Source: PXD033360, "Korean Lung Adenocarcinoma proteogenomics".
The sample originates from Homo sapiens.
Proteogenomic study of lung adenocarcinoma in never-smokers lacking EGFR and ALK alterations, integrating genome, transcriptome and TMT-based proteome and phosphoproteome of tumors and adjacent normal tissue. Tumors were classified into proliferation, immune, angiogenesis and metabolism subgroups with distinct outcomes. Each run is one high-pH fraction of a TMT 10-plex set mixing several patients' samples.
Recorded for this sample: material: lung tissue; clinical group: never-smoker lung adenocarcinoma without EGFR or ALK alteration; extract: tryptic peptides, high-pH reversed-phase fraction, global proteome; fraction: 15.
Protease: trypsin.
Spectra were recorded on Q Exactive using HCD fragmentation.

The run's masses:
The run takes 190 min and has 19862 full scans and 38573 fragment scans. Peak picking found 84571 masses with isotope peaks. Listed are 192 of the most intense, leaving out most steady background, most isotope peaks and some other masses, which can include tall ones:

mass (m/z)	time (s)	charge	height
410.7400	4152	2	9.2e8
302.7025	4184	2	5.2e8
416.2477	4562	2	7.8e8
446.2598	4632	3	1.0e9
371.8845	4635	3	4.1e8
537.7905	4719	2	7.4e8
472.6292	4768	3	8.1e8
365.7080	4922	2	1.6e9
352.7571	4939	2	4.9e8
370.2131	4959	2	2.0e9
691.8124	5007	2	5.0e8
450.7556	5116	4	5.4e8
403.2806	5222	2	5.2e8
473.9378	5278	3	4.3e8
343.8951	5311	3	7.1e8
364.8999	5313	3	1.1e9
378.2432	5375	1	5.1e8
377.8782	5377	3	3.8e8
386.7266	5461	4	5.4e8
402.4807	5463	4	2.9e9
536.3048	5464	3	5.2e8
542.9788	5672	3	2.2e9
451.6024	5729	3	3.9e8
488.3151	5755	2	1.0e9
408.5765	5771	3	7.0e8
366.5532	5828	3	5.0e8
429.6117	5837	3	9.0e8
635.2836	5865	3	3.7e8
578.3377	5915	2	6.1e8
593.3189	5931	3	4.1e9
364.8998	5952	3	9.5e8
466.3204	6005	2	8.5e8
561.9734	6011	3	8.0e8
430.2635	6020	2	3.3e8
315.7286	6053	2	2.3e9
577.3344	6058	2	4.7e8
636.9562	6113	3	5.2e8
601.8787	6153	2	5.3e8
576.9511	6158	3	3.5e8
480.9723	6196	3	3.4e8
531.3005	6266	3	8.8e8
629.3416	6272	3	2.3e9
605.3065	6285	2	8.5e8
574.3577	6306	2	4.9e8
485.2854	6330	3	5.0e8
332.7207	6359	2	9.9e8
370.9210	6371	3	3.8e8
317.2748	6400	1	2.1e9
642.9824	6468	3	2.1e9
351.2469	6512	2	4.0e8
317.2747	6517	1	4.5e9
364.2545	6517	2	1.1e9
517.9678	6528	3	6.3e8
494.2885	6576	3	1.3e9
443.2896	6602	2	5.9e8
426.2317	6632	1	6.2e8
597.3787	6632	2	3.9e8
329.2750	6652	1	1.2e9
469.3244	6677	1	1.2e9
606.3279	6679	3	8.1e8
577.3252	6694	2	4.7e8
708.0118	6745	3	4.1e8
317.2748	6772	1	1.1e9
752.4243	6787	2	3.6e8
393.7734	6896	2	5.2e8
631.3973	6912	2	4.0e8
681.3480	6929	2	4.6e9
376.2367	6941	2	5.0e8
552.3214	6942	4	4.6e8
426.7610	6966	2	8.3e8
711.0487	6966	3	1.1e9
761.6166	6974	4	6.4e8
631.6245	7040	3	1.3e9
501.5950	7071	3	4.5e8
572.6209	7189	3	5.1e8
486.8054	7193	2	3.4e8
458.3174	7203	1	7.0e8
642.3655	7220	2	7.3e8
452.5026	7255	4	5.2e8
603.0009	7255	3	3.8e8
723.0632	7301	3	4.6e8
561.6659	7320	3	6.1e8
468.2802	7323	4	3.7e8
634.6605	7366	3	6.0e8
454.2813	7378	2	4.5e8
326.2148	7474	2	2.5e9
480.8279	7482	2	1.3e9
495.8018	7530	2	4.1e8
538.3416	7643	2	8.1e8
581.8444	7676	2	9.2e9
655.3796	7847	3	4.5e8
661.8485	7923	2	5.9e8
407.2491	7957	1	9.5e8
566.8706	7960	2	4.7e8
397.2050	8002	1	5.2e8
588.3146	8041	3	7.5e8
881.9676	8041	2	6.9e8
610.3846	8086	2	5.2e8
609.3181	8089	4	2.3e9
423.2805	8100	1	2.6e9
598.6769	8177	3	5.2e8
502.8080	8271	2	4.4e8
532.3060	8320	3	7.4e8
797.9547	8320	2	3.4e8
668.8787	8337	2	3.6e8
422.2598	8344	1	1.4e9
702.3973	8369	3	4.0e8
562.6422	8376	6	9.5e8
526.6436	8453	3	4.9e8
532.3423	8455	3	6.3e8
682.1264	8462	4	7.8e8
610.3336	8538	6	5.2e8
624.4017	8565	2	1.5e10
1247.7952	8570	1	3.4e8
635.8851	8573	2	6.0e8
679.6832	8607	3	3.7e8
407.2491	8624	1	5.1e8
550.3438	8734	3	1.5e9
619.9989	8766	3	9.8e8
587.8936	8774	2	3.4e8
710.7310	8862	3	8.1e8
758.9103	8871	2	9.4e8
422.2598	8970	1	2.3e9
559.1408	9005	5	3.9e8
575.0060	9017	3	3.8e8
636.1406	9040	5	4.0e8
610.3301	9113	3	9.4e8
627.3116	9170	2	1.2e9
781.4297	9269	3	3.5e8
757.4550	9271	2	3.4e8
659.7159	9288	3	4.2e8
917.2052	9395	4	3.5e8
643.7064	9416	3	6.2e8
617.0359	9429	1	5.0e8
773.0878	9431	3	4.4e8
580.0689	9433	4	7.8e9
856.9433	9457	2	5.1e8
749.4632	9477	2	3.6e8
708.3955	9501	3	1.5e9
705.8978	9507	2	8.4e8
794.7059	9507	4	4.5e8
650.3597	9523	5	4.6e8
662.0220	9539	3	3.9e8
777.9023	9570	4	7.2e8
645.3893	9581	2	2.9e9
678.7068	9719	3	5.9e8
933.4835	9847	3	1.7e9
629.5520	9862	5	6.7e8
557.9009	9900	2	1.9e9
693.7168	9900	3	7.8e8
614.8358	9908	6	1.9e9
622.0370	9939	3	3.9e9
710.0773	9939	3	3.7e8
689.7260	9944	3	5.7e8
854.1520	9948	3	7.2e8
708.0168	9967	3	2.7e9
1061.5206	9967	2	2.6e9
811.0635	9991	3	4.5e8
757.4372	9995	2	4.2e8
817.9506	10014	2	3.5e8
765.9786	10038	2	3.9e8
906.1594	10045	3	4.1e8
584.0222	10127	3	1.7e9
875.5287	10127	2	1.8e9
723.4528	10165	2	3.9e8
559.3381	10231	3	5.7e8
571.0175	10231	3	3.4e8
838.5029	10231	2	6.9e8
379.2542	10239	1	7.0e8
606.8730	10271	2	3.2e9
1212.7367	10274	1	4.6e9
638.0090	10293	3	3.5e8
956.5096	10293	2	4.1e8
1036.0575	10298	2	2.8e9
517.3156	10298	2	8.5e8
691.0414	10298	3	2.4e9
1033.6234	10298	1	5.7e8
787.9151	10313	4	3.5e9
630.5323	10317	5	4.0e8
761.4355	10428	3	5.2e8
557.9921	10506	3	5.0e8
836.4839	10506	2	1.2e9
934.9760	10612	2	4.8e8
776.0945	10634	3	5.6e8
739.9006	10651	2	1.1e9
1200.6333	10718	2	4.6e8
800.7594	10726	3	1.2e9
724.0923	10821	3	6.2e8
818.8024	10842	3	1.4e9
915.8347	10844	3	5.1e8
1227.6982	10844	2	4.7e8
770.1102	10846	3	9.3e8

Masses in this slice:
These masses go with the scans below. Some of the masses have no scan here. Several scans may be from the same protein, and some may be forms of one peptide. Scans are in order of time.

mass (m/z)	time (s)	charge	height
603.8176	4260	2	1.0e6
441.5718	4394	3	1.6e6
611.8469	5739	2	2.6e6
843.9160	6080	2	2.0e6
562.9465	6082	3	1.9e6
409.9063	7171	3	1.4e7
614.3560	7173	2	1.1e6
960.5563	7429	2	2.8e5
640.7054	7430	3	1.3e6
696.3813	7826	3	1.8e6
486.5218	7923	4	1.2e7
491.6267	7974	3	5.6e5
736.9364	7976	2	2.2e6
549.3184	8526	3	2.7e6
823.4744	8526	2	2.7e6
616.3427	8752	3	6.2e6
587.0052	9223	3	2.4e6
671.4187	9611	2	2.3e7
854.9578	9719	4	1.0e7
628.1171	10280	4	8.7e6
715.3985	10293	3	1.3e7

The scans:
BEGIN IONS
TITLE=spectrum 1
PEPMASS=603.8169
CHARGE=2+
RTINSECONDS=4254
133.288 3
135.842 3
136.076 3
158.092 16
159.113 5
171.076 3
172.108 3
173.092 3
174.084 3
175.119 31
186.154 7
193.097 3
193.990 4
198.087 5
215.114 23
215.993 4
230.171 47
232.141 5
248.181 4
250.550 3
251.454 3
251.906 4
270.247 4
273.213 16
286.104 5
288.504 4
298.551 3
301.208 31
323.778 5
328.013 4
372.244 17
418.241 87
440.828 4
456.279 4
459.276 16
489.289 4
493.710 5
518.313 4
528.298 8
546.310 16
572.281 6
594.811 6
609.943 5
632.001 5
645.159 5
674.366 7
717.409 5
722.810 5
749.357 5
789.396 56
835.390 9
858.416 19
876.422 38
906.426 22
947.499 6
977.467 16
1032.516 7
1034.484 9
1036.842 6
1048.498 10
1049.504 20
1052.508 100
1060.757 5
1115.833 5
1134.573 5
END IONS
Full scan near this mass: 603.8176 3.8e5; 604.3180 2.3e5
Best match: [TMT6plex]-AASSQDSVGR (confidence 99%)
Source protein: Delta-1-pyrroline-5-carboxylate synthase (ALDH18A1, P54886)
Peak annotations:
m/z 175.119: y(1)
m/z 232.141: y(2)
m/z 418.241: y(4)
m/z 835.390: y(8)
m/z 906.426: y(9)
m/z 301.208: b(1)
m/z 372.244: b(2)
m/z 459.276: b(3)
m/z 546.310: b(4)
m/z 674.366: b(5)
m/z 789.396: b(6)
m/z 876.422: b(7)
m/z 1032.516: b(9)
m/z 158.092: y(1)-NH3
m/z 215.114: y(2)-NH3
m/z 528.298: b(4)-H2O
m/z 858.416: b(7)-H2O
m/z 273.213: a(1)
m/z 518.313: a(4)
m/z 594.811: prec-H2O(2+)
m/z 230.171: whole tag

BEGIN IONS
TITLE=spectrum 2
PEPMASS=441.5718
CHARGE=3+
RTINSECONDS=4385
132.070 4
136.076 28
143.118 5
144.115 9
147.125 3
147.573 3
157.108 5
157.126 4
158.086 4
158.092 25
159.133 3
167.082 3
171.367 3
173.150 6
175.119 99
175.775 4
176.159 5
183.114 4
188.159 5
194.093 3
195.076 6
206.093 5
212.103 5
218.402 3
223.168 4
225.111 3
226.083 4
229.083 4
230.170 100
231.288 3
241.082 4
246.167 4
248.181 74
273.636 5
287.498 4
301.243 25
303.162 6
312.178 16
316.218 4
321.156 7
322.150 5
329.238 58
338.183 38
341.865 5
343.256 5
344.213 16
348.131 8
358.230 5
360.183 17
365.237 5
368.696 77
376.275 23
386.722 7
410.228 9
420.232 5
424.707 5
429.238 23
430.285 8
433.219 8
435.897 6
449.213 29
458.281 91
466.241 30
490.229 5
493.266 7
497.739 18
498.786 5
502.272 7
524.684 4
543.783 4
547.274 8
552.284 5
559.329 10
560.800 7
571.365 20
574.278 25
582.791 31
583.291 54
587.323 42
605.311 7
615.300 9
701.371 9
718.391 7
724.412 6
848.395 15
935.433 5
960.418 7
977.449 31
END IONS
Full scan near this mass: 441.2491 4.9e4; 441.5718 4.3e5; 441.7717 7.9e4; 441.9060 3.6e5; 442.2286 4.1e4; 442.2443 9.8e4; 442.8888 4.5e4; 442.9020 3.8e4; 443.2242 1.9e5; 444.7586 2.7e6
Best match: [TMT6plex]-VEENRQYR (confidence 99%)
Source protein: Calpain-5 (CAPN5, O15484)
Peak annotations:
m/z 175.119: y(1)
m/z 338.183: y(2)
m/z 466.241: y(3)
m/z 368.696: y(5)(2+)
m/z 433.219: y(6)(2+)
m/z 497.739: y(7)(2+)
m/z 329.238: b(1)
m/z 458.281: b(2)
m/z 587.323: b(3)
m/z 701.371: b(4)
m/z 429.238: b(5)(2+)
m/z 493.266: b(6)(2+)
m/z 157.108: y(1)-H2O
m/z 158.092: y(1)-NH3
m/z 321.156: y(2)-NH3
m/z 449.213: y(3)-NH3
m/z 225.111: y(3)-NH3(2+)
m/z 605.311: y(4)-NH3
m/z 303.162: y(4)-NH3(2+)
m/z 360.183: y(5)-NH3(2+)
m/z 848.395: y(6)-NH3
m/z 424.707: y(6)-NH3(2+)
m/z 977.449: y(7)-NH3
m/z 420.232: b(5)-H2O(2+)
m/z 301.243: a(1)
m/z 430.285: a(2)
m/z 559.329: a(3)
m/z 435.897: prec-NH3(3+)
m/z 136.076: imm(Y)
m/z 230.170: whole tag

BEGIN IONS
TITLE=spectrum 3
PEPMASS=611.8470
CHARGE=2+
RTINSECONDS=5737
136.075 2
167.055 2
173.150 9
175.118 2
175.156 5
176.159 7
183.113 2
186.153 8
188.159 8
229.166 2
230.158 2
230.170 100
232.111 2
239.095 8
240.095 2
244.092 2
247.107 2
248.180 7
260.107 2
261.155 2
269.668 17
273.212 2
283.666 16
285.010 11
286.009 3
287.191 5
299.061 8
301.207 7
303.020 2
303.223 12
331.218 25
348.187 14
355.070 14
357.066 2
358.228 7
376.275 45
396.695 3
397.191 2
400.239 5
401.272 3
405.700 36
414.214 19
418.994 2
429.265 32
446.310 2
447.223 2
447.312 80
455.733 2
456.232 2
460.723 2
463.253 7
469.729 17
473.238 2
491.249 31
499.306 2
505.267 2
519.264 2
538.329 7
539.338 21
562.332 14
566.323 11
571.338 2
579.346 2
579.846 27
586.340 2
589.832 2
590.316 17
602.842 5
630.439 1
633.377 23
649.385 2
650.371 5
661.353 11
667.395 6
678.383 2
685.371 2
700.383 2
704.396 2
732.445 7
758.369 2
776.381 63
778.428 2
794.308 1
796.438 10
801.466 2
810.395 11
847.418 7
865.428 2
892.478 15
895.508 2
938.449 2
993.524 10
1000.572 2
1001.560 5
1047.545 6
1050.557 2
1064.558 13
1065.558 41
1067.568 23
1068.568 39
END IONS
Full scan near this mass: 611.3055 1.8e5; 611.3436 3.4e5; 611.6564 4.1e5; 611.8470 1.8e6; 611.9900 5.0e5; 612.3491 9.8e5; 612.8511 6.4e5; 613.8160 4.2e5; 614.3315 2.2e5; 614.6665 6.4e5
Best match: [TMT6plex]-TC[Carbamidomethyl]VADAK[TMT6plex] (confidence 99%)
Source protein: Rho GTPase-activating protein 45 (ARHGAP45, Q92619)
Peak annotations:
m/z 376.275: y(1)
m/z 447.312: y(2)
m/z 633.377: y(4)
m/z 732.445: y(5)
m/z 892.478: y(6)
m/z 331.218: b(1)
m/z 491.249: b(2)
m/z 590.316: b(3)
m/z 661.353: b(4)
m/z 776.381: b(5)
m/z 847.418: b(6)
m/z 473.238: b(2)-H2O
m/z 758.369: b(5)-H2O
m/z 303.223: a(1)
m/z 463.253: a(2)
m/z 602.842: prec-H2O(2+)
m/z 230.170: whole tag

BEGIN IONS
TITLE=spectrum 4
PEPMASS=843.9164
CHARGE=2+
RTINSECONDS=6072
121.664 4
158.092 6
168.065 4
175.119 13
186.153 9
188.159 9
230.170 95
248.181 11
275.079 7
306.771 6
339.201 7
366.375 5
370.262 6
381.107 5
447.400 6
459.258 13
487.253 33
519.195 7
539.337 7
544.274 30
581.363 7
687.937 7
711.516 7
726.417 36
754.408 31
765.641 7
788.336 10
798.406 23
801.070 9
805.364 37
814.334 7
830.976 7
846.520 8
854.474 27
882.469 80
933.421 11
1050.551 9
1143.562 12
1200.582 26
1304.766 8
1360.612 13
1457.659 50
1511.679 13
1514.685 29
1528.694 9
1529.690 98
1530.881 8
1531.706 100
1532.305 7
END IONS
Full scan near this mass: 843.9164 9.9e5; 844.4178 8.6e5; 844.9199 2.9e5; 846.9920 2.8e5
Best match: [TMT6plex]-PC[Carbamidomethyl]GPIQPATC[Carbamidomethyl]NSR (confidence 99%)
Source protein: Mucin-5B (MUC5B, Q9HC84)
Peak annotations:
m/z 175.119: y(1)
m/z 805.364: y(7)
m/z 933.421: y(8)
m/z 1143.562: y(10)
m/z 1200.582: y(11)
m/z 1360.612: y(12)
m/z 487.253: b(2)
m/z 544.274: b(3)
m/z 754.408: b(5)
m/z 882.469: b(6)
m/z 1050.551: b(8)
m/z 158.092: y(1)-NH3
m/z 519.195: y(4)-NH3
m/z 788.336: y(7)-NH3
m/z 459.258: a(2)
m/z 726.417: a(5)
m/z 854.474: a(6)
m/z 339.201: internal PIQ
m/z 230.170: whole tag

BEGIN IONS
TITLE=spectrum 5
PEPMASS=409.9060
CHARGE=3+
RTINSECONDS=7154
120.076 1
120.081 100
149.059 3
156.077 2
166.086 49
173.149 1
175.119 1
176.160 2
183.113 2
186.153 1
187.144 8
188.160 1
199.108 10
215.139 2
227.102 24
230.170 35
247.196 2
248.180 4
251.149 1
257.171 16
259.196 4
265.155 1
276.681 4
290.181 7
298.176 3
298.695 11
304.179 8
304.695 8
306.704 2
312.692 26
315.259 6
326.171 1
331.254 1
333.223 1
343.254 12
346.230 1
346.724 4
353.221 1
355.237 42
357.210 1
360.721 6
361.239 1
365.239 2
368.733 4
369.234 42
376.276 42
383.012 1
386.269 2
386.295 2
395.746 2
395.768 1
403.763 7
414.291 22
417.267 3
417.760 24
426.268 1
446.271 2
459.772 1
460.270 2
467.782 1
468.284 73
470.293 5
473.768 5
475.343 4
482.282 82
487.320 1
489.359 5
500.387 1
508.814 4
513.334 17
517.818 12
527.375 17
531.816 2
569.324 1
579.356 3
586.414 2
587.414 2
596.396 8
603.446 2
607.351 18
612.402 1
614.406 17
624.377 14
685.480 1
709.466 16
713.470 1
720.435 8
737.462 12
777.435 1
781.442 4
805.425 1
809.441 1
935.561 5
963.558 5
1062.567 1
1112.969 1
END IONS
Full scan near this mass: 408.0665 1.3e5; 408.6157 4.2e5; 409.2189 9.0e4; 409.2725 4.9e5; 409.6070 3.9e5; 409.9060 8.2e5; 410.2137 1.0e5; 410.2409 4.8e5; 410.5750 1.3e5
Best match: [TMT6plex]-RTHLPEVF (confidence 99%)
Source protein: Vitamin D-binding protein (GC, P02774)
Peak annotations:
m/z 166.086: y(1)
m/z 265.155: y(2)
m/z 386.269: b(1)
m/z 487.320: b(2)
m/z 624.377: b(3)
m/z 312.692: b(3)(2+)
m/z 737.462: b(4)
m/z 369.234: b(4)(2+)
m/z 417.760: b(5)(2+)
m/z 963.558: b(6)
m/z 482.282: b(6)(2+)
m/z 531.816: b(7)(2+)
m/z 470.293: b(2)-NH3
m/z 607.351: b(3)-NH3
m/z 304.179: b(3)-NH3(2+)
m/z 720.435: b(4)-NH3
m/z 360.721: b(4)-NH3(2+)
m/z 473.768: b(6)-NH3(2+)
m/z 709.466: a(4)
m/z 935.561: a(6)
m/z 199.108: internal PE-CO
m/z 227.102: internal PE
m/z 251.149: internal HL
m/z 326.171: internal PEV
m/z 120.081: imm(F)
m/z 230.170: whole tag

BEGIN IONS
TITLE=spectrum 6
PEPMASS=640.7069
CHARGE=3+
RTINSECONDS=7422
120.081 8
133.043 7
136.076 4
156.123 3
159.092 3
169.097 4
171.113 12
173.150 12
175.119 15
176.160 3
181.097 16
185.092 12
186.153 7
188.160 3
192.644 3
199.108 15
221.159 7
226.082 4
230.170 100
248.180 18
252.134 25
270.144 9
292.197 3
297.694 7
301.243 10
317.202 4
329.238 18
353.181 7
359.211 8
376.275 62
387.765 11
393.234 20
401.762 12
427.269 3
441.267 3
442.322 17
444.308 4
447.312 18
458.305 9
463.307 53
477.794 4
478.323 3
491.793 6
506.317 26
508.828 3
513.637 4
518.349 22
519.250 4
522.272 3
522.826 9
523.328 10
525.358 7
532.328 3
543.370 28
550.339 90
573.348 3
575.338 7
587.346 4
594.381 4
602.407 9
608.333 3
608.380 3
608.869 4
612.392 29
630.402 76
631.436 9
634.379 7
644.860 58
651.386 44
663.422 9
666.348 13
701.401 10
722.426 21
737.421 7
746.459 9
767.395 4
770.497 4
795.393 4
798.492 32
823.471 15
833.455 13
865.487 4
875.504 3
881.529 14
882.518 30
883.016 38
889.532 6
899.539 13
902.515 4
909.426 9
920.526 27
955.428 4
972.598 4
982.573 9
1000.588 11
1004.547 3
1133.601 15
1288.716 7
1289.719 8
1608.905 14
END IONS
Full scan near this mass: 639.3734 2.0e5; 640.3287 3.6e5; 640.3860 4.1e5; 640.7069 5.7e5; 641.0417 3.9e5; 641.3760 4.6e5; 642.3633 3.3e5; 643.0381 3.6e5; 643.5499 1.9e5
Best match: [TMT6plex]-VLTSPATTPTATSSK[TMT6plex] (confidence 99%)
Source protein: Mucin-5B (MUC5B, Q9HC84)
Peak annotations:
m/z 376.275: y(1)
m/z 463.307: y(2)
m/z 550.339: y(3)
m/z 651.386: y(4)
m/z 722.426: y(5)
m/z 823.471: y(6)
m/z 920.526: y(7)
m/z 329.238: b(1)
m/z 442.322: b(2)
m/z 543.370: b(3)
m/z 630.402: b(4)
m/z 798.492: b(6)
m/z 899.539: b(7)
m/z 1000.588: b(8)
m/z 532.328: y(3)-H2O
m/z 902.515: y(7)-H2O
m/z 1004.547: y(8)-NH3
m/z 525.358: b(3)-H2O
m/z 612.392: b(4)-H2O
m/z 881.529: b(7)-H2O
m/z 982.573: b(8)-H2O
m/z 301.243: a(1)
m/z 602.407: a(4)
m/z 770.497: a(6)
m/z 972.598: a(8)
m/z 169.097: internal PA
m/z 171.113: internal TP-CO
m/z 181.097: internal TP-H2O
m/z 185.092: internal SP
m/z 199.108: internal TP
m/z 252.134: internal PAT-H2O
m/z 270.144: internal PAT
m/z 230.170: whole tag

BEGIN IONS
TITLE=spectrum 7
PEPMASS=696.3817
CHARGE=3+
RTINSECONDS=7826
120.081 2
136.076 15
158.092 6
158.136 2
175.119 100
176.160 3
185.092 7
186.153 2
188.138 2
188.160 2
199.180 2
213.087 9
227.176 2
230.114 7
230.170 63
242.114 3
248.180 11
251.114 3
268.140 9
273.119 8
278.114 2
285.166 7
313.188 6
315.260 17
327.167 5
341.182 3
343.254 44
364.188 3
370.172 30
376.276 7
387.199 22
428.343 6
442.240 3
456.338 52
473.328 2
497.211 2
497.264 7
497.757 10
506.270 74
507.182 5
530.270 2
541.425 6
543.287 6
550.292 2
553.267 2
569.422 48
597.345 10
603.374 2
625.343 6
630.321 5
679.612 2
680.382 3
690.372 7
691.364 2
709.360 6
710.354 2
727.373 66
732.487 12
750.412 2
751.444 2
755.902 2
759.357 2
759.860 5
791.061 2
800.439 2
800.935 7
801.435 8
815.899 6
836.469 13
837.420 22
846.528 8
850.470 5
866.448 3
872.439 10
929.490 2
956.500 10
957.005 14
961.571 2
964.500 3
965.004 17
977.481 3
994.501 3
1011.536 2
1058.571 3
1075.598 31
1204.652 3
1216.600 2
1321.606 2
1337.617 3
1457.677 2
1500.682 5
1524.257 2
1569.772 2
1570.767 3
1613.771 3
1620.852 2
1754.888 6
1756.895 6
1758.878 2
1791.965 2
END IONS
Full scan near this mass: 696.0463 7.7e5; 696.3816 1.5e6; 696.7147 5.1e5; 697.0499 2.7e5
Best match: unassigned

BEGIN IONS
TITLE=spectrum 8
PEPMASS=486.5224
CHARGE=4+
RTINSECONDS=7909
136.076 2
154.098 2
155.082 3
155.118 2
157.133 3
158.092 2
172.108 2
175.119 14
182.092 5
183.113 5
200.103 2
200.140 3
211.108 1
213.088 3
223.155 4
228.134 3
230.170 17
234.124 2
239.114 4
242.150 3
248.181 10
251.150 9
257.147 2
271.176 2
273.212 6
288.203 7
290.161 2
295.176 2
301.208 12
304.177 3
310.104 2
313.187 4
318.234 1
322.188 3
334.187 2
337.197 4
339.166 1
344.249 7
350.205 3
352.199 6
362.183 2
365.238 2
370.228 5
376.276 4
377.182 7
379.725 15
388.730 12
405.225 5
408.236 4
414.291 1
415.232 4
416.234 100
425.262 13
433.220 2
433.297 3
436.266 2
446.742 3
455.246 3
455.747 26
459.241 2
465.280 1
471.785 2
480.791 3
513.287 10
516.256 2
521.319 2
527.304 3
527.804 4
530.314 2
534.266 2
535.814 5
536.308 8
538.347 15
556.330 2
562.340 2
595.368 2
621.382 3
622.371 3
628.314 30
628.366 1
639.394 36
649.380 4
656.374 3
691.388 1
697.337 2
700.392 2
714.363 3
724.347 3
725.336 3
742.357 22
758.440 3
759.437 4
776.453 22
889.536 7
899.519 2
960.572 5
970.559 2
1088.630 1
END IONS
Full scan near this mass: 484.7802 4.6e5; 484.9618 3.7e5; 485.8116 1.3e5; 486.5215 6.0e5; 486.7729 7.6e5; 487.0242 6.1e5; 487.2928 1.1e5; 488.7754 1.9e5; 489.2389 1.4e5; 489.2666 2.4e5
Best match: [TMT6plex]-ADPDNLQALHTLHLR (confidence 99%)
Source protein: Calpain-5 (CAPN5, O15484)
Peak annotations:
m/z 175.119: y(1)
m/z 288.203: y(2)
m/z 425.262: y(3)
m/z 538.347: y(4)
m/z 639.394: y(5)
m/z 776.453: y(6)
m/z 388.730: y(6)(2+)
m/z 889.536: y(7)
m/z 960.572: y(8)
m/z 480.791: y(8)(2+)
m/z 1088.630: y(9)
m/z 301.208: b(1)
m/z 416.234: b(2)
m/z 513.287: b(3)
m/z 628.314: b(4)
m/z 742.357: b(5)
m/z 158.092: y(1)-NH3
m/z 271.176: y(2)-NH3
m/z 408.236: y(3)-NH3
m/z 521.319: y(4)-NH3
m/z 621.382: y(5)-H2O
m/z 622.371: y(5)-NH3
m/z 758.440: y(6)-H2O
m/z 379.725: y(6)-H2O(2+)
m/z 436.266: y(7)-H2O(2+)
m/z 471.785: y(8)-H2O(2+)
m/z 535.814: y(9)-H2O(2+)
m/z 536.308: y(9)-NH3(2+)
m/z 649.380: y(11)-H2O(2+)
m/z 724.347: b(5)-H2O
m/z 725.336: b(5)-NH3
m/z 273.212: a(1)
m/z 714.363: a(5)
m/z 172.108: internal QA-CO
m/z 200.103: internal QA
m/z 200.140: internal NL-CO
m/z 213.088: internal DP
m/z 223.155: internal LH-CO
m/z 228.134: internal NL
m/z 239.114: internal HT
m/z 242.150: internal LQ
m/z 251.150: internal LH
m/z 313.187: internal LQA
m/z 322.188: internal ALH
m/z 334.187: internal LHT-H2O
m/z 352.199: internal LHT
m/z 465.280: internal LHTL
m/z 230.170: whole tag

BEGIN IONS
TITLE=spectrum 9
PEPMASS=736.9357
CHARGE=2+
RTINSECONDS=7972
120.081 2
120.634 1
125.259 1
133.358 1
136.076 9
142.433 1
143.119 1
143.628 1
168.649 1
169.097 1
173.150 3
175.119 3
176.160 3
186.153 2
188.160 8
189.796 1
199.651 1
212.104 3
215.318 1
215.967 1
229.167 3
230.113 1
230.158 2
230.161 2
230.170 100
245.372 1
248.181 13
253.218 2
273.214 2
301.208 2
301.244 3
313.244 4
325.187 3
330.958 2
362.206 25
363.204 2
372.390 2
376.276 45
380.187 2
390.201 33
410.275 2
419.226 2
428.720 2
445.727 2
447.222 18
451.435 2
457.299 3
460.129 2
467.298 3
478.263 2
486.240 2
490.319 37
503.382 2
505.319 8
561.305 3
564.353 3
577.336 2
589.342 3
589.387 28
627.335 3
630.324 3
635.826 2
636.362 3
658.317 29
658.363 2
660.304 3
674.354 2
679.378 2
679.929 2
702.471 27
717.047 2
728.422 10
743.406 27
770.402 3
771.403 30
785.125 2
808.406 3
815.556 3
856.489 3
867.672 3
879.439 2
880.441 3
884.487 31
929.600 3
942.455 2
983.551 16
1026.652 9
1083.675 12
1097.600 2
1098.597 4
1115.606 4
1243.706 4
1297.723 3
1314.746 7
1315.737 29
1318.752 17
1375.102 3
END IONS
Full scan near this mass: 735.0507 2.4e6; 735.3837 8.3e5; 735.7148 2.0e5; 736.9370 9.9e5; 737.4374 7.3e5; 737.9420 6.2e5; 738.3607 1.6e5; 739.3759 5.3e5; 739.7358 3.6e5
Best match: [TMT6plex]-C[Carbamidomethyl]GPNILVNK[TMT6plex] (confidence 99%)
Source protein: Elongation factor-like GTPase 1 (EFL1, Q7Z2Z2)
Peak annotations:
m/z 376.276: y(1)
m/z 490.319: y(2)
m/z 589.387: y(3)
m/z 702.471: y(4)
m/z 815.556: y(5)
m/z 929.600: y(6)
m/z 1026.652: y(7)
m/z 1083.675: y(8)
m/z 390.201: b(1)
m/z 447.222: b(2)
m/z 658.317: b(4)
m/z 771.403: b(5)
m/z 884.487: b(6)
m/z 983.551: b(7)
m/z 1097.600: b(8)
m/z 505.319: y(7)-NH3(2+)
m/z 362.206: a(1)
m/z 419.226: a(2)
m/z 630.324: a(4)
m/z 743.406: a(5)
m/z 856.489: a(6)
m/z 728.422: prec-NH3(2+)
m/z 212.104: internal PN
m/z 325.187: internal PNI
m/z 230.170: whole tag

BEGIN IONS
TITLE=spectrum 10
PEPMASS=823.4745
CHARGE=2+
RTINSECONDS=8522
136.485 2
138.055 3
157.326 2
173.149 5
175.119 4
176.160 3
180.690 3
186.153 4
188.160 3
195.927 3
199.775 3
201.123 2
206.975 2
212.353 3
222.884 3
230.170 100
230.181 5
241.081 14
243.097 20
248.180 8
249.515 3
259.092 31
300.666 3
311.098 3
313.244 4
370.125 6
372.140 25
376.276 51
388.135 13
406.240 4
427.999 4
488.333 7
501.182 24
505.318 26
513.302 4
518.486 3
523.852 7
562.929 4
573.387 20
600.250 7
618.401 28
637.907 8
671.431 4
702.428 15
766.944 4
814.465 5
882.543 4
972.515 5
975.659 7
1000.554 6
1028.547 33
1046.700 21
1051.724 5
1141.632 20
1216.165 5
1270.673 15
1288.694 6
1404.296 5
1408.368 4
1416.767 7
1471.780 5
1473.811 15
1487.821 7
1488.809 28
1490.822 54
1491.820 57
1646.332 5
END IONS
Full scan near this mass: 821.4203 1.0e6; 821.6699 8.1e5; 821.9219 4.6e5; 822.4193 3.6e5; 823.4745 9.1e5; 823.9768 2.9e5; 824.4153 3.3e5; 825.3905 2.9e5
Best match: [Acetyl]-AEEEVAK[TMT6plex]LEK[TMT6plex] (confidence 99%)
Source protein: Rabankyrin-5 (ANKFY1, Q9P2R3)
Peak annotations:
m/z 376.276: y(1)
m/z 505.318: y(2)
m/z 618.401: y(3)
m/z 975.659: y(4)
m/z 1046.700: y(5)
m/z 523.852: y(5)(2+)
m/z 573.387: y(6)(2+)
m/z 637.907: y(7)(2+)
m/z 702.428: y(8)(2+)
m/z 766.944: y(9)(2+)
m/z 243.097: b(2)
m/z 372.140: b(3)
m/z 501.182: b(4)
m/z 600.250: b(5)
m/z 1028.547: b(7)
m/z 1141.632: b(8)
m/z 1270.673: b(9)
m/z 1000.554: a(7)
m/z 814.465: prec-H2O(2+)
m/z 241.081: internal EE-H2O
m/z 259.092: internal EE
m/z 370.125: internal EEE-H2O
m/z 388.135: internal EEE
m/z 671.431: internal AK[TMT6plex]LE
m/z 230.170: whole tag

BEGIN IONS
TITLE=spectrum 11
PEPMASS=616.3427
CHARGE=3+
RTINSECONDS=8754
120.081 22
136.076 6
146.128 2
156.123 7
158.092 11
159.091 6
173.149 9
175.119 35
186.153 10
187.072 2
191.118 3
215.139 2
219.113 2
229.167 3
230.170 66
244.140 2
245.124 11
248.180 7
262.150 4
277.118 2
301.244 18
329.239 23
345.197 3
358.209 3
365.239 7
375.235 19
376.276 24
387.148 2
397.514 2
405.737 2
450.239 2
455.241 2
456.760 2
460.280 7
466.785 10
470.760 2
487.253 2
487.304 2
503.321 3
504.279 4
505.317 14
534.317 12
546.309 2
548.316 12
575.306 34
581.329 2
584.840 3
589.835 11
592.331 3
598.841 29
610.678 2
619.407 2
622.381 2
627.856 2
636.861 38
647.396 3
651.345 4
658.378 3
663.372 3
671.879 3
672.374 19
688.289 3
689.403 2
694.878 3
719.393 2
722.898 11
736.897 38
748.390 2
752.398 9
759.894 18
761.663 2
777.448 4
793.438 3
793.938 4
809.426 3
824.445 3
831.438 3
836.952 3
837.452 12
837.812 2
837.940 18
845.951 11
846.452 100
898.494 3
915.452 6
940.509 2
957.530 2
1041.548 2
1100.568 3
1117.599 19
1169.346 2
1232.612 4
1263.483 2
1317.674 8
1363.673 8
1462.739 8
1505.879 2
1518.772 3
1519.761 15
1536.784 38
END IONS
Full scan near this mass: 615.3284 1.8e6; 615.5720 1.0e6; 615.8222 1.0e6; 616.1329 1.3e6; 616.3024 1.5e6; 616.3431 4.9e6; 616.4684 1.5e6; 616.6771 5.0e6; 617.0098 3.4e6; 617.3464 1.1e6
Best match: [TMT6plex]-VMDK[TMT6plex]YTFELSR (confidence 99%)
Source protein: Vitamin D-binding protein (GC, P02774)
Peak annotations:
m/z 175.119: y(1)
m/z 262.150: y(2)
m/z 375.235: y(3)
m/z 504.279: y(4)
m/z 651.345: y(5)
m/z 752.398: y(6)
m/z 915.452: y(7)
m/z 636.861: y(8)(2+)
m/z 1518.772: y(10)
m/z 759.894: y(10)(2+)
m/z 329.239: b(1)
m/z 460.280: b(2)
m/z 575.306: b(3)
m/z 466.785: b(4)(2+)
m/z 548.316: b(5)(2+)
m/z 598.841: b(6)(2+)
m/z 672.374: b(7)(2+)
m/z 736.897: b(8)(2+)
m/z 793.438: b(9)(2+)
m/z 836.952: b(10)(2+)
m/z 158.092: y(1)-NH3
m/z 244.140: y(2)-H2O
m/z 245.124: y(2)-NH3
m/z 358.209: y(3)-NH3
m/z 487.253: y(4)-NH3
m/z 627.856: y(8)-H2O(2+)
m/z 589.835: b(6)-H2O(2+)
m/z 663.372: b(7)-H2O(2+)
m/z 301.244: a(1)
m/z 277.118: internal FE
m/z 120.081: imm(F)
m/z 136.076: imm(Y)
m/z 230.170: whole tag
m/z 793.938: b(9)(2+) M+1

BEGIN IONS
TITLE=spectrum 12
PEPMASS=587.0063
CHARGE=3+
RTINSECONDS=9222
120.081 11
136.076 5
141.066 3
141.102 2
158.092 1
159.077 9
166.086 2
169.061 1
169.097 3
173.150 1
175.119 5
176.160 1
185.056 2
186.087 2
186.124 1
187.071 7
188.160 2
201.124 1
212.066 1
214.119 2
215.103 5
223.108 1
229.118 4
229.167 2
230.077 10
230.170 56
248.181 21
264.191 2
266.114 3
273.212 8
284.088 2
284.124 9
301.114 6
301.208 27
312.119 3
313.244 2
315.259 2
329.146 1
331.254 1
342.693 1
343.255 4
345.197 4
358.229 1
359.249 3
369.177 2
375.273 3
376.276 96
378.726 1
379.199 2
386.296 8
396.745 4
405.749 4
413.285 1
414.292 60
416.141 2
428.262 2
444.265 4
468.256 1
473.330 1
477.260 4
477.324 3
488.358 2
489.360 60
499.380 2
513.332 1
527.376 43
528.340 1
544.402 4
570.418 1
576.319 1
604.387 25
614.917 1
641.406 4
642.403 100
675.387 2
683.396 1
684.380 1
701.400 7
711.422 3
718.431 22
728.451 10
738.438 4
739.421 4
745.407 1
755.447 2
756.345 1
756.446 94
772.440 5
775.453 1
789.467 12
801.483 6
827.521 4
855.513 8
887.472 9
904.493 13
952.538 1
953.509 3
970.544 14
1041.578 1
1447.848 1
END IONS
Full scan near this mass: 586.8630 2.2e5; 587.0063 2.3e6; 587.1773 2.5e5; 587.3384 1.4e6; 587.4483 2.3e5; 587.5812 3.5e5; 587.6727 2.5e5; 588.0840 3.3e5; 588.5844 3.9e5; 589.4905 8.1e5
Best match: [TMT6plex]-ALLDNVDANDLK[TMT6plex] (confidence 99%)
Source protein: Ral GTPase-activating protein subunit alpha-2 (RALGAPA2, Q2PPJ7)
Peak annotations:
m/z 376.276: y(1)
m/z 489.360: y(2)
m/z 604.387: y(3)
m/z 718.431: y(4)
m/z 789.467: y(5)
m/z 904.493: y(6)
m/z 301.208: b(1)
m/z 414.292: b(2)
m/z 527.376: b(3)
m/z 642.403: b(4)
m/z 756.446: b(5)
m/z 855.513: b(6)
m/z 970.544: b(7)
m/z 1041.578: b(8)
m/z 359.249: y(1)-NH3
m/z 701.400: y(4)-NH3
m/z 772.440: y(5)-NH3
m/z 887.472: y(6)-NH3
m/z 738.438: b(5)-H2O
m/z 739.421: b(5)-NH3
m/z 952.538: b(7)-H2O
m/z 953.509: b(7)-NH3
m/z 273.212: a(1)
m/z 386.296: a(2)
m/z 499.380: a(3)
m/z 728.451: a(5)
m/z 827.521: a(6)
m/z 158.092: internal AN-CO
m/z 159.077: internal DA-CO
m/z 186.087: internal AN
m/z 186.124: internal NV-CO
m/z 187.071: internal DA
m/z 201.124: internal LD-CO
m/z 214.119: internal NV
m/z 215.103: internal VD
m/z 229.118: internal LD
m/z 230.077: internal DN
m/z 301.114: internal DAN
m/z 329.146: internal DNV
m/z 416.141: internal DAND
m/z 230.170: whole tag

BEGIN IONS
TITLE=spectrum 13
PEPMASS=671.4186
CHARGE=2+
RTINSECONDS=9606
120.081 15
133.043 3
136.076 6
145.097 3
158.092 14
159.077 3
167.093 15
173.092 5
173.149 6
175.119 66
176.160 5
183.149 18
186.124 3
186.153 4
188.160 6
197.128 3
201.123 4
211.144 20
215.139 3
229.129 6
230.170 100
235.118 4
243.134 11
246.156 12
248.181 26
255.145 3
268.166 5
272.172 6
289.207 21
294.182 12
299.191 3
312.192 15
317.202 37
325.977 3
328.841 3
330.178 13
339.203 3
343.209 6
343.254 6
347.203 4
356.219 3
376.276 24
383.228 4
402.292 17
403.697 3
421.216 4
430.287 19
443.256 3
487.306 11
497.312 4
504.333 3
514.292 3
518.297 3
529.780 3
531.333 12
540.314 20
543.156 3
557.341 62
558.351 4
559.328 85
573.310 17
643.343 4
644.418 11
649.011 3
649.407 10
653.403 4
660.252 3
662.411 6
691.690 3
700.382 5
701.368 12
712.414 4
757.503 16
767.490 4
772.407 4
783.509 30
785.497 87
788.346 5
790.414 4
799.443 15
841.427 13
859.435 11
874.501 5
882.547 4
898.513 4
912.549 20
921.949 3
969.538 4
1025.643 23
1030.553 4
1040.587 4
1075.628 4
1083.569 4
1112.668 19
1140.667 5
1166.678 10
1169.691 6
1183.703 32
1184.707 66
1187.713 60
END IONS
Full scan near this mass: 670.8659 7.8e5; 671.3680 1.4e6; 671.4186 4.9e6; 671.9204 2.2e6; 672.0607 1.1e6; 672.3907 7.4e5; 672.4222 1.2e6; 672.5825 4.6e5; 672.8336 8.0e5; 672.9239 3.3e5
Best match: [TMT6plex]-SLELIPLTAR (confidence 99%)
Source protein: Ral GTPase-activating protein subunit alpha-2 (RALGAPA2, Q2PPJ7)
Peak annotations:
m/z 175.119: y(1)
m/z 246.156: y(2)
m/z 347.203: y(3)
m/z 557.341: y(5)
m/z 783.509: y(7)
m/z 912.549: y(8)
m/z 1025.643: y(9)
m/z 317.202: b(1)
m/z 430.287: b(2)
m/z 559.328: b(3)
m/z 785.497: b(5)
m/z 882.547: b(6)
m/z 158.092: y(1)-NH3
m/z 229.129: y(2)-NH3
m/z 330.178: y(3)-NH3
m/z 540.314: y(5)-NH3
m/z 653.403: y(6)-NH3
m/z 767.490: b(5)-H2O
m/z 289.207: a(1)
m/z 402.292: a(2)
m/z 531.333: a(3)
m/z 757.503: a(5)
m/z 662.411: prec-H2O(2+)
m/z 145.097: internal TA-CO
m/z 173.092: internal TA
m/z 183.149: internal IP-CO
m/z 197.128: internal LT-H2O
m/z 211.144: internal IP
m/z 215.139: internal LT
m/z 243.134: internal LE
m/z 294.182: internal PLT-H2O
m/z 312.192: internal PLT
m/z 356.219: internal LEL
m/z 383.228: internal PLTA
m/z 230.170: whole tag
Likely also present: [TMT6plex]-DLDQASLAAVSQQLAPR, 3+, precursor 671.37. Ions: y(2) 272.172, y(3) 343.209, b(3) 573.310, b(4) 701.368, y(6) 712.414, b(5) 772.407, y(7) 799.443, b(6) 859.435, y(8) 898.513, y(10) 1040.587

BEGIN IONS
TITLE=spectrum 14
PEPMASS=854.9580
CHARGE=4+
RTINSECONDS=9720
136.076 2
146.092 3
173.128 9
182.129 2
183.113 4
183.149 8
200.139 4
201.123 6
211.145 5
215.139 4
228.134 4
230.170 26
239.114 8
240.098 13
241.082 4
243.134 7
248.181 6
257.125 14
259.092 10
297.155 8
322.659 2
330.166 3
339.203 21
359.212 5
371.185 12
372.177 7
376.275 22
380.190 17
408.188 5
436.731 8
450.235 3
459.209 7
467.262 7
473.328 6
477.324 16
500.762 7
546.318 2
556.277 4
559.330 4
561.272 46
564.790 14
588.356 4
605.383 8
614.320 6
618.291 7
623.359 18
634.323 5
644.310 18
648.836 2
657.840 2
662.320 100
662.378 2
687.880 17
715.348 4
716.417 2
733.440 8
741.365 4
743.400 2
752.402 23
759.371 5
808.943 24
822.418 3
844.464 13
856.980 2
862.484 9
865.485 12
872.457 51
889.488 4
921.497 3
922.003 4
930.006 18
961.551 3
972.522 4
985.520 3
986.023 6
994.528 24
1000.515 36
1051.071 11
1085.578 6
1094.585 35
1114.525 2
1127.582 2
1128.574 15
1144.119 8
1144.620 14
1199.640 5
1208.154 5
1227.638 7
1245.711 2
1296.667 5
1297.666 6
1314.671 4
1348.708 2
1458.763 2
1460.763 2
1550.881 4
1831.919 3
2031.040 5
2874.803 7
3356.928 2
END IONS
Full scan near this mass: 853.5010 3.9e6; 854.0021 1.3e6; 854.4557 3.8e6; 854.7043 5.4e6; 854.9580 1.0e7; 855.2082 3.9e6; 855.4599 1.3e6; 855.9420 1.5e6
Best match: [TMT6plex]-ESDTPLQQVSIEEILEEQRVEQQTK[TMT6plex] via the M+2 peak (confidence 99%)
Source protein: U6 snRNA-associated Sm-like protein LSm1 (LSM1, O15116)
Peak annotations:
m/z 376.275: y(1)
m/z 477.324: y(2)
m/z 605.383: y(3)
m/z 733.440: y(4)
m/z 862.484: y(5)
m/z 961.551: y(6)
m/z 559.330: y(7)(2+)
m/z 1245.711: y(8)
m/z 623.359: y(8)(2+)
m/z 687.880: y(9)(2+)
m/z 752.402: y(10)(2+)
m/z 808.943: y(11)(2+)
m/z 865.485: y(12)(2+)
m/z 930.006: y(13)(2+)
m/z 994.528: y(14)(2+)
m/z 1051.071: y(15)(2+)
m/z 1094.585: y(16)(2+)
m/z 1144.119: y(17)(2+)
m/z 1208.154: y(18)(2+)
m/z 359.212: b(1)
m/z 561.272: b(3)
m/z 662.320: b(4)
m/z 759.371: b(5)
m/z 872.457: b(6)
m/z 1000.515: b(7)
m/z 1128.574: b(8)
m/z 1227.638: b(9)
m/z 1314.671: b(10)
m/z 588.356: y(3)-NH3
m/z 716.417: y(4)-NH3
m/z 743.400: y(10)-H2O(2+)
m/z 856.980: y(12)-NH3(2+)
m/z 921.497: y(13)-NH3(2+)
m/z 985.520: y(14)-H2O(2+)
m/z 986.023: y(14)-NH3(2+)
m/z 1085.578: y(16)-H2O(2+)
m/z 1199.640: y(18)-NH3(2+)
m/z 644.310: b(4)-H2O
m/z 741.365: b(5)-H2O
m/z 1296.667: b(10)-H2O
m/z 634.323: a(4)
m/z 844.464: a(6)
m/z 972.522: a(7)
m/z 173.128: internal SI-CO
m/z 183.113: internal SI-H2O
m/z 183.149: internal PL-CO
m/z 200.139: internal QV-CO
m/z 201.123: internal SI
m/z 211.145: internal PL
m/z 215.139: internal IE-CO
m/z 228.134: internal QV
m/z 241.082: internal EE-H2O
m/z 243.134: internal IE
m/z 257.125: internal QQ
m/z 259.092: internal EE
m/z 330.166: internal SIE
m/z 339.203: internal PLQ
m/z 372.177: internal IEE
m/z 459.209: internal SIEE
m/z 467.262: internal PLQQ
m/z 230.170: whole tag
m/z 922.003: y(13)-NH3(2+) M+1
m/z 1144.620: y(17)(2+) M+1
m/z 1297.666: b(10)-H2O M+1

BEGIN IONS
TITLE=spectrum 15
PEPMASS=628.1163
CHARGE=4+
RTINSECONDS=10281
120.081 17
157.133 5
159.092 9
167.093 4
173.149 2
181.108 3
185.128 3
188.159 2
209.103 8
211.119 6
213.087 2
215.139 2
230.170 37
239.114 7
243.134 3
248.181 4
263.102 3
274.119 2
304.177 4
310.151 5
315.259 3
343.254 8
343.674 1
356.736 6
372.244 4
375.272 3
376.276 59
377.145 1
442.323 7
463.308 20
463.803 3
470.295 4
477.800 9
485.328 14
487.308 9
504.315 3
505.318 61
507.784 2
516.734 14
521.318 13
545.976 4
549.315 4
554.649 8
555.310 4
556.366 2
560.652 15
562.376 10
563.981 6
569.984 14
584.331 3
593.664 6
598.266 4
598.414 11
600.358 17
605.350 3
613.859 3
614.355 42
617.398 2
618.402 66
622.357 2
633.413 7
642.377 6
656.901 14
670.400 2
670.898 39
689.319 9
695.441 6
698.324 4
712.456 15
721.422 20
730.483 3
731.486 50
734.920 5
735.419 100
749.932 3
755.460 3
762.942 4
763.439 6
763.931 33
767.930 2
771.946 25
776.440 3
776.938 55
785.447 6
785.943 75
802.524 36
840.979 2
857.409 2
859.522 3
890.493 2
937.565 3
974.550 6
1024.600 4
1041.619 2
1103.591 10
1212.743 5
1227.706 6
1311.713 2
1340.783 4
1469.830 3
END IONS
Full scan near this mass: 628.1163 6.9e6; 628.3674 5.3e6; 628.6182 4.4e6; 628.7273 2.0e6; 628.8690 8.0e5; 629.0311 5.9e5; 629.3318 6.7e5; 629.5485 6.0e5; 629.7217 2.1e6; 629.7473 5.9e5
Best match: [TMT6plex]-LVNRIESWLETHALLEK[TMT6plex] (confidence 99%)
Source protein: (E3-independent) E2 ubiquitin-conjugating enzyme (UBE2O, Q9C0C9)
Peak annotations:
m/z 376.276: y(1)
m/z 505.318: y(2)
m/z 618.402: y(3)
m/z 731.486: y(4)
m/z 802.524: y(5)
m/z 470.295: y(6)(2+)
m/z 734.920: y(10)(2+)
m/z 343.254: b(1)
m/z 442.323: b(2)
m/z 556.366: b(3)
m/z 356.736: b(4)(2+)
m/z 477.800: b(6)(2+)
m/z 1041.619: b(7)
m/z 521.318: b(7)(2+)
m/z 1227.706: b(8)
m/z 614.355: b(8)(2+)
m/z 1340.783: b(9)
m/z 670.898: b(9)(2+)
m/z 1469.830: b(10)
m/z 735.419: b(10)(2+)
m/z 785.943: b(11)(2+)
m/z 569.984: b(12)(3+)
m/z 593.664: b(13)(3+)
m/z 487.308: y(2)-H2O
m/z 890.493: y(13)-H2O(2+)
m/z 695.441: b(4)-NH3
m/z 937.565: b(6)-NH3
m/z 1024.600: b(7)-NH3
m/z 605.350: b(8)-H2O(2+)
m/z 776.938: b(11)-H2O(2+)
m/z 315.259: a(1)
m/z 157.133: internal AL-CO
m/z 181.108: internal HA-CO
m/z 185.128: internal AL
m/z 209.103: internal HA
m/z 211.119: internal TH-CO
m/z 215.139: internal IE-CO
m/z 239.114: internal TH
m/z 243.134: internal IE
m/z 274.119: internal SW
m/z 310.151: internal THA
m/z 159.092: imm(W)
m/z 230.170: whole tag

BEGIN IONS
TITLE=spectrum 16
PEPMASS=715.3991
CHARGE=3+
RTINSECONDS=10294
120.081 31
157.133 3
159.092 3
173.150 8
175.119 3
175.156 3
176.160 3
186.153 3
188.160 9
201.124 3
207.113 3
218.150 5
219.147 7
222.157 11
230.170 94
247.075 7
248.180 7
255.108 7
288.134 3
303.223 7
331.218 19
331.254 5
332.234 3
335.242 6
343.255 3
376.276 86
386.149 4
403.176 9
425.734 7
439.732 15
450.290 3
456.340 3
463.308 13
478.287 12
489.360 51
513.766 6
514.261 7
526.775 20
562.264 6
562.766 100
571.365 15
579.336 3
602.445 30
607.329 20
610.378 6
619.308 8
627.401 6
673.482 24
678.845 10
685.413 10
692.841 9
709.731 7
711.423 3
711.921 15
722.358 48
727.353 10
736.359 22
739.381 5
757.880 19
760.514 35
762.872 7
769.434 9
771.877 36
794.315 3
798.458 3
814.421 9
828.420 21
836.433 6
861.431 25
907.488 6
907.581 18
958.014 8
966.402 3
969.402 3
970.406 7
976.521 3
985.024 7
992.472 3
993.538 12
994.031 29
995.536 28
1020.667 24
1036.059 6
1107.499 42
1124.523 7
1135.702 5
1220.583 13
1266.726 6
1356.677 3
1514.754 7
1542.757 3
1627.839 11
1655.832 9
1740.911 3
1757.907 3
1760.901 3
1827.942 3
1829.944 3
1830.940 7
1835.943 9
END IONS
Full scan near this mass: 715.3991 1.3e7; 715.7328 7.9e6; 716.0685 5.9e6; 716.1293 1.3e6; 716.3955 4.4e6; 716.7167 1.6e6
Best match: [TMT6plex]-TFEDRMDLFSALIK[TMT6plex] (confidence 99%)
Source protein: (E3-independent) E2 ubiquitin-conjugating enzyme (UBE2O, Q9C0C9)
Peak annotations:
m/z 376.276: y(1)
m/z 489.360: y(2)
m/z 602.445: y(3)
m/z 673.482: y(4)
m/z 760.514: y(5)
m/z 907.581: y(6)
m/z 1020.667: y(7)
m/z 1135.702: y(8)
m/z 1266.726: y(9)
m/z 711.921: y(10)(2+)
m/z 769.434: y(11)(2+)
m/z 907.488: y(13)(2+)
m/z 331.218: b(1)
m/z 478.287: b(2)
m/z 607.329: b(3)
m/z 722.358: b(4)
m/z 439.732: b(5)(2+)
m/z 1124.523: b(7)
m/z 562.766: b(7)(2+)
m/z 619.308: b(8)(2+)
m/z 692.841: b(9)(2+)
m/z 736.359: b(10)(2+)
m/z 1542.757: b(11)
m/z 771.877: b(11)(2+)
m/z 1655.832: b(12)
m/z 828.420: b(12)(2+)
m/z 861.431: b(5)-NH3
m/z 992.472: b(6)-NH3
m/z 1107.499: b(7)-NH3
m/z 1220.583: b(8)-NH3
m/z 727.353: b(10)-H2O(2+)
m/z 762.872: b(11)-H2O(2+)
m/z 303.223: a(1)
m/z 450.290: a(2)
m/z 579.336: a(3)
m/z 1514.754: a(11)
m/z 1627.839: a(12)
m/z 709.731: prec-NH3(3+)
m/z 247.075: internal MD
m/z 403.176: internal DRM
m/z 120.081: imm(F)
m/z 230.170: whole tag

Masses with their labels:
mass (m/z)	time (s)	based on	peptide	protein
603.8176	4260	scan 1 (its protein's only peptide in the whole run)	[TMT6plex]-AASSQDSVGR	ALDH18A1 (rests on one peptide)
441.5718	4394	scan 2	[TMT6plex]-VEENRQYR	CAPN5
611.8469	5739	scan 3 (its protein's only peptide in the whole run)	[TMT6plex]-TC[Carbamidomethyl]VADAK[TMT6plex]	ARHGAP45 (rests on one peptide)
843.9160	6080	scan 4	[TMT6plex]-PC[Carbamidomethyl]GPIQPATC[Carbamidomethyl]NSR	MUC5B
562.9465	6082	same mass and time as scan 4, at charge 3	[TMT6plex]-PC[Carbamidomethyl]GPIQPATC[Carbamidomethyl]NSR	MUC5B
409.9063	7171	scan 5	[TMT6plex]-RTHLPEVF	GC
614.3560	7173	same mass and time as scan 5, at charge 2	[TMT6plex]-RTHLPEVF	GC
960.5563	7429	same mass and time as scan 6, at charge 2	[TMT6plex]-VLTSPATTPTATSSK[TMT6plex]	MUC5B
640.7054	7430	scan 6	[TMT6plex]-VLTSPATTPTATSSK[TMT6plex]	MUC5B
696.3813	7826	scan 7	unknown	-
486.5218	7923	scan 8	[TMT6plex]-ADPDNLQALHTLHLR	CAPN5
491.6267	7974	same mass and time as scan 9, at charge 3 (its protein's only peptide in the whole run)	[TMT6plex]-C[Carbamidomethyl]GPNILVNK[TMT6plex]	EFL1 (rests on one peptide)
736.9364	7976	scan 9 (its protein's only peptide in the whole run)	[TMT6plex]-C[Carbamidomethyl]GPNILVNK[TMT6plex]	EFL1 (rests on one peptide)
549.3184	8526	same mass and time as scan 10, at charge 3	[Acetyl]-AEEEVAK[TMT6plex]LEK[TMT6plex]	ANKFY1
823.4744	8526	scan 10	[Acetyl]-AEEEVAK[TMT6plex]LEK[TMT6plex]	ANKFY1
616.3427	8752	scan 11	[TMT6plex]-VMDK[TMT6plex]YTFELSR	GC
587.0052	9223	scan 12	[TMT6plex]-ALLDNVDANDLK[TMT6plex]	RALGAPA2
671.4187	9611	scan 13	[TMT6plex]-SLELIPLTAR	RALGAPA2
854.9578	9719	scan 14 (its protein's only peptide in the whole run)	[TMT6plex]-ESDTPLQQVSIEEILEEQRVEQQTK[TMT6plex] via the M+2 peak	LSM1 (rests on one peptide)
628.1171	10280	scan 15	[TMT6plex]-LVNRIESWLETHALLEK[TMT6plex]	UBE2O
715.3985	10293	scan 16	[TMT6plex]-TFEDRMDLFSALIK[TMT6plex]	UBE2O

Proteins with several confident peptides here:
- Scans 2 and 8: 2 peptides of Calpain-5 (CAPN5, O15484). These scans cover residues 431-438 and 599-613 of its 640 residues.
- Scans 4 and 6: 2 peptides of Mucin-5B (MUC5B, Q9HC84). These scans cover residues 4281-4295 and 5367-5379 of its 5762 residues.
- Scans 5 and 11: 2 peptides of Vitamin D-binding protein (GC, P02774). These scans cover residues 342-360 of its 474 residues.
- Scans 12 and 13: 2 peptides of Ral GTPase-activating protein subunit alpha-2 (RALGAPA2, Q2PPJ7). These scans cover residues 33-44 and 1367-1376 of its 1873 residues.
- Scans 15 and 16: 2 peptides of (E3-independent) E2 ubiquitin-conjugating enzyme (UBE2O, Q9C0C9). These scans cover residues 977-990 and 1138-1154 of its 1292 residues.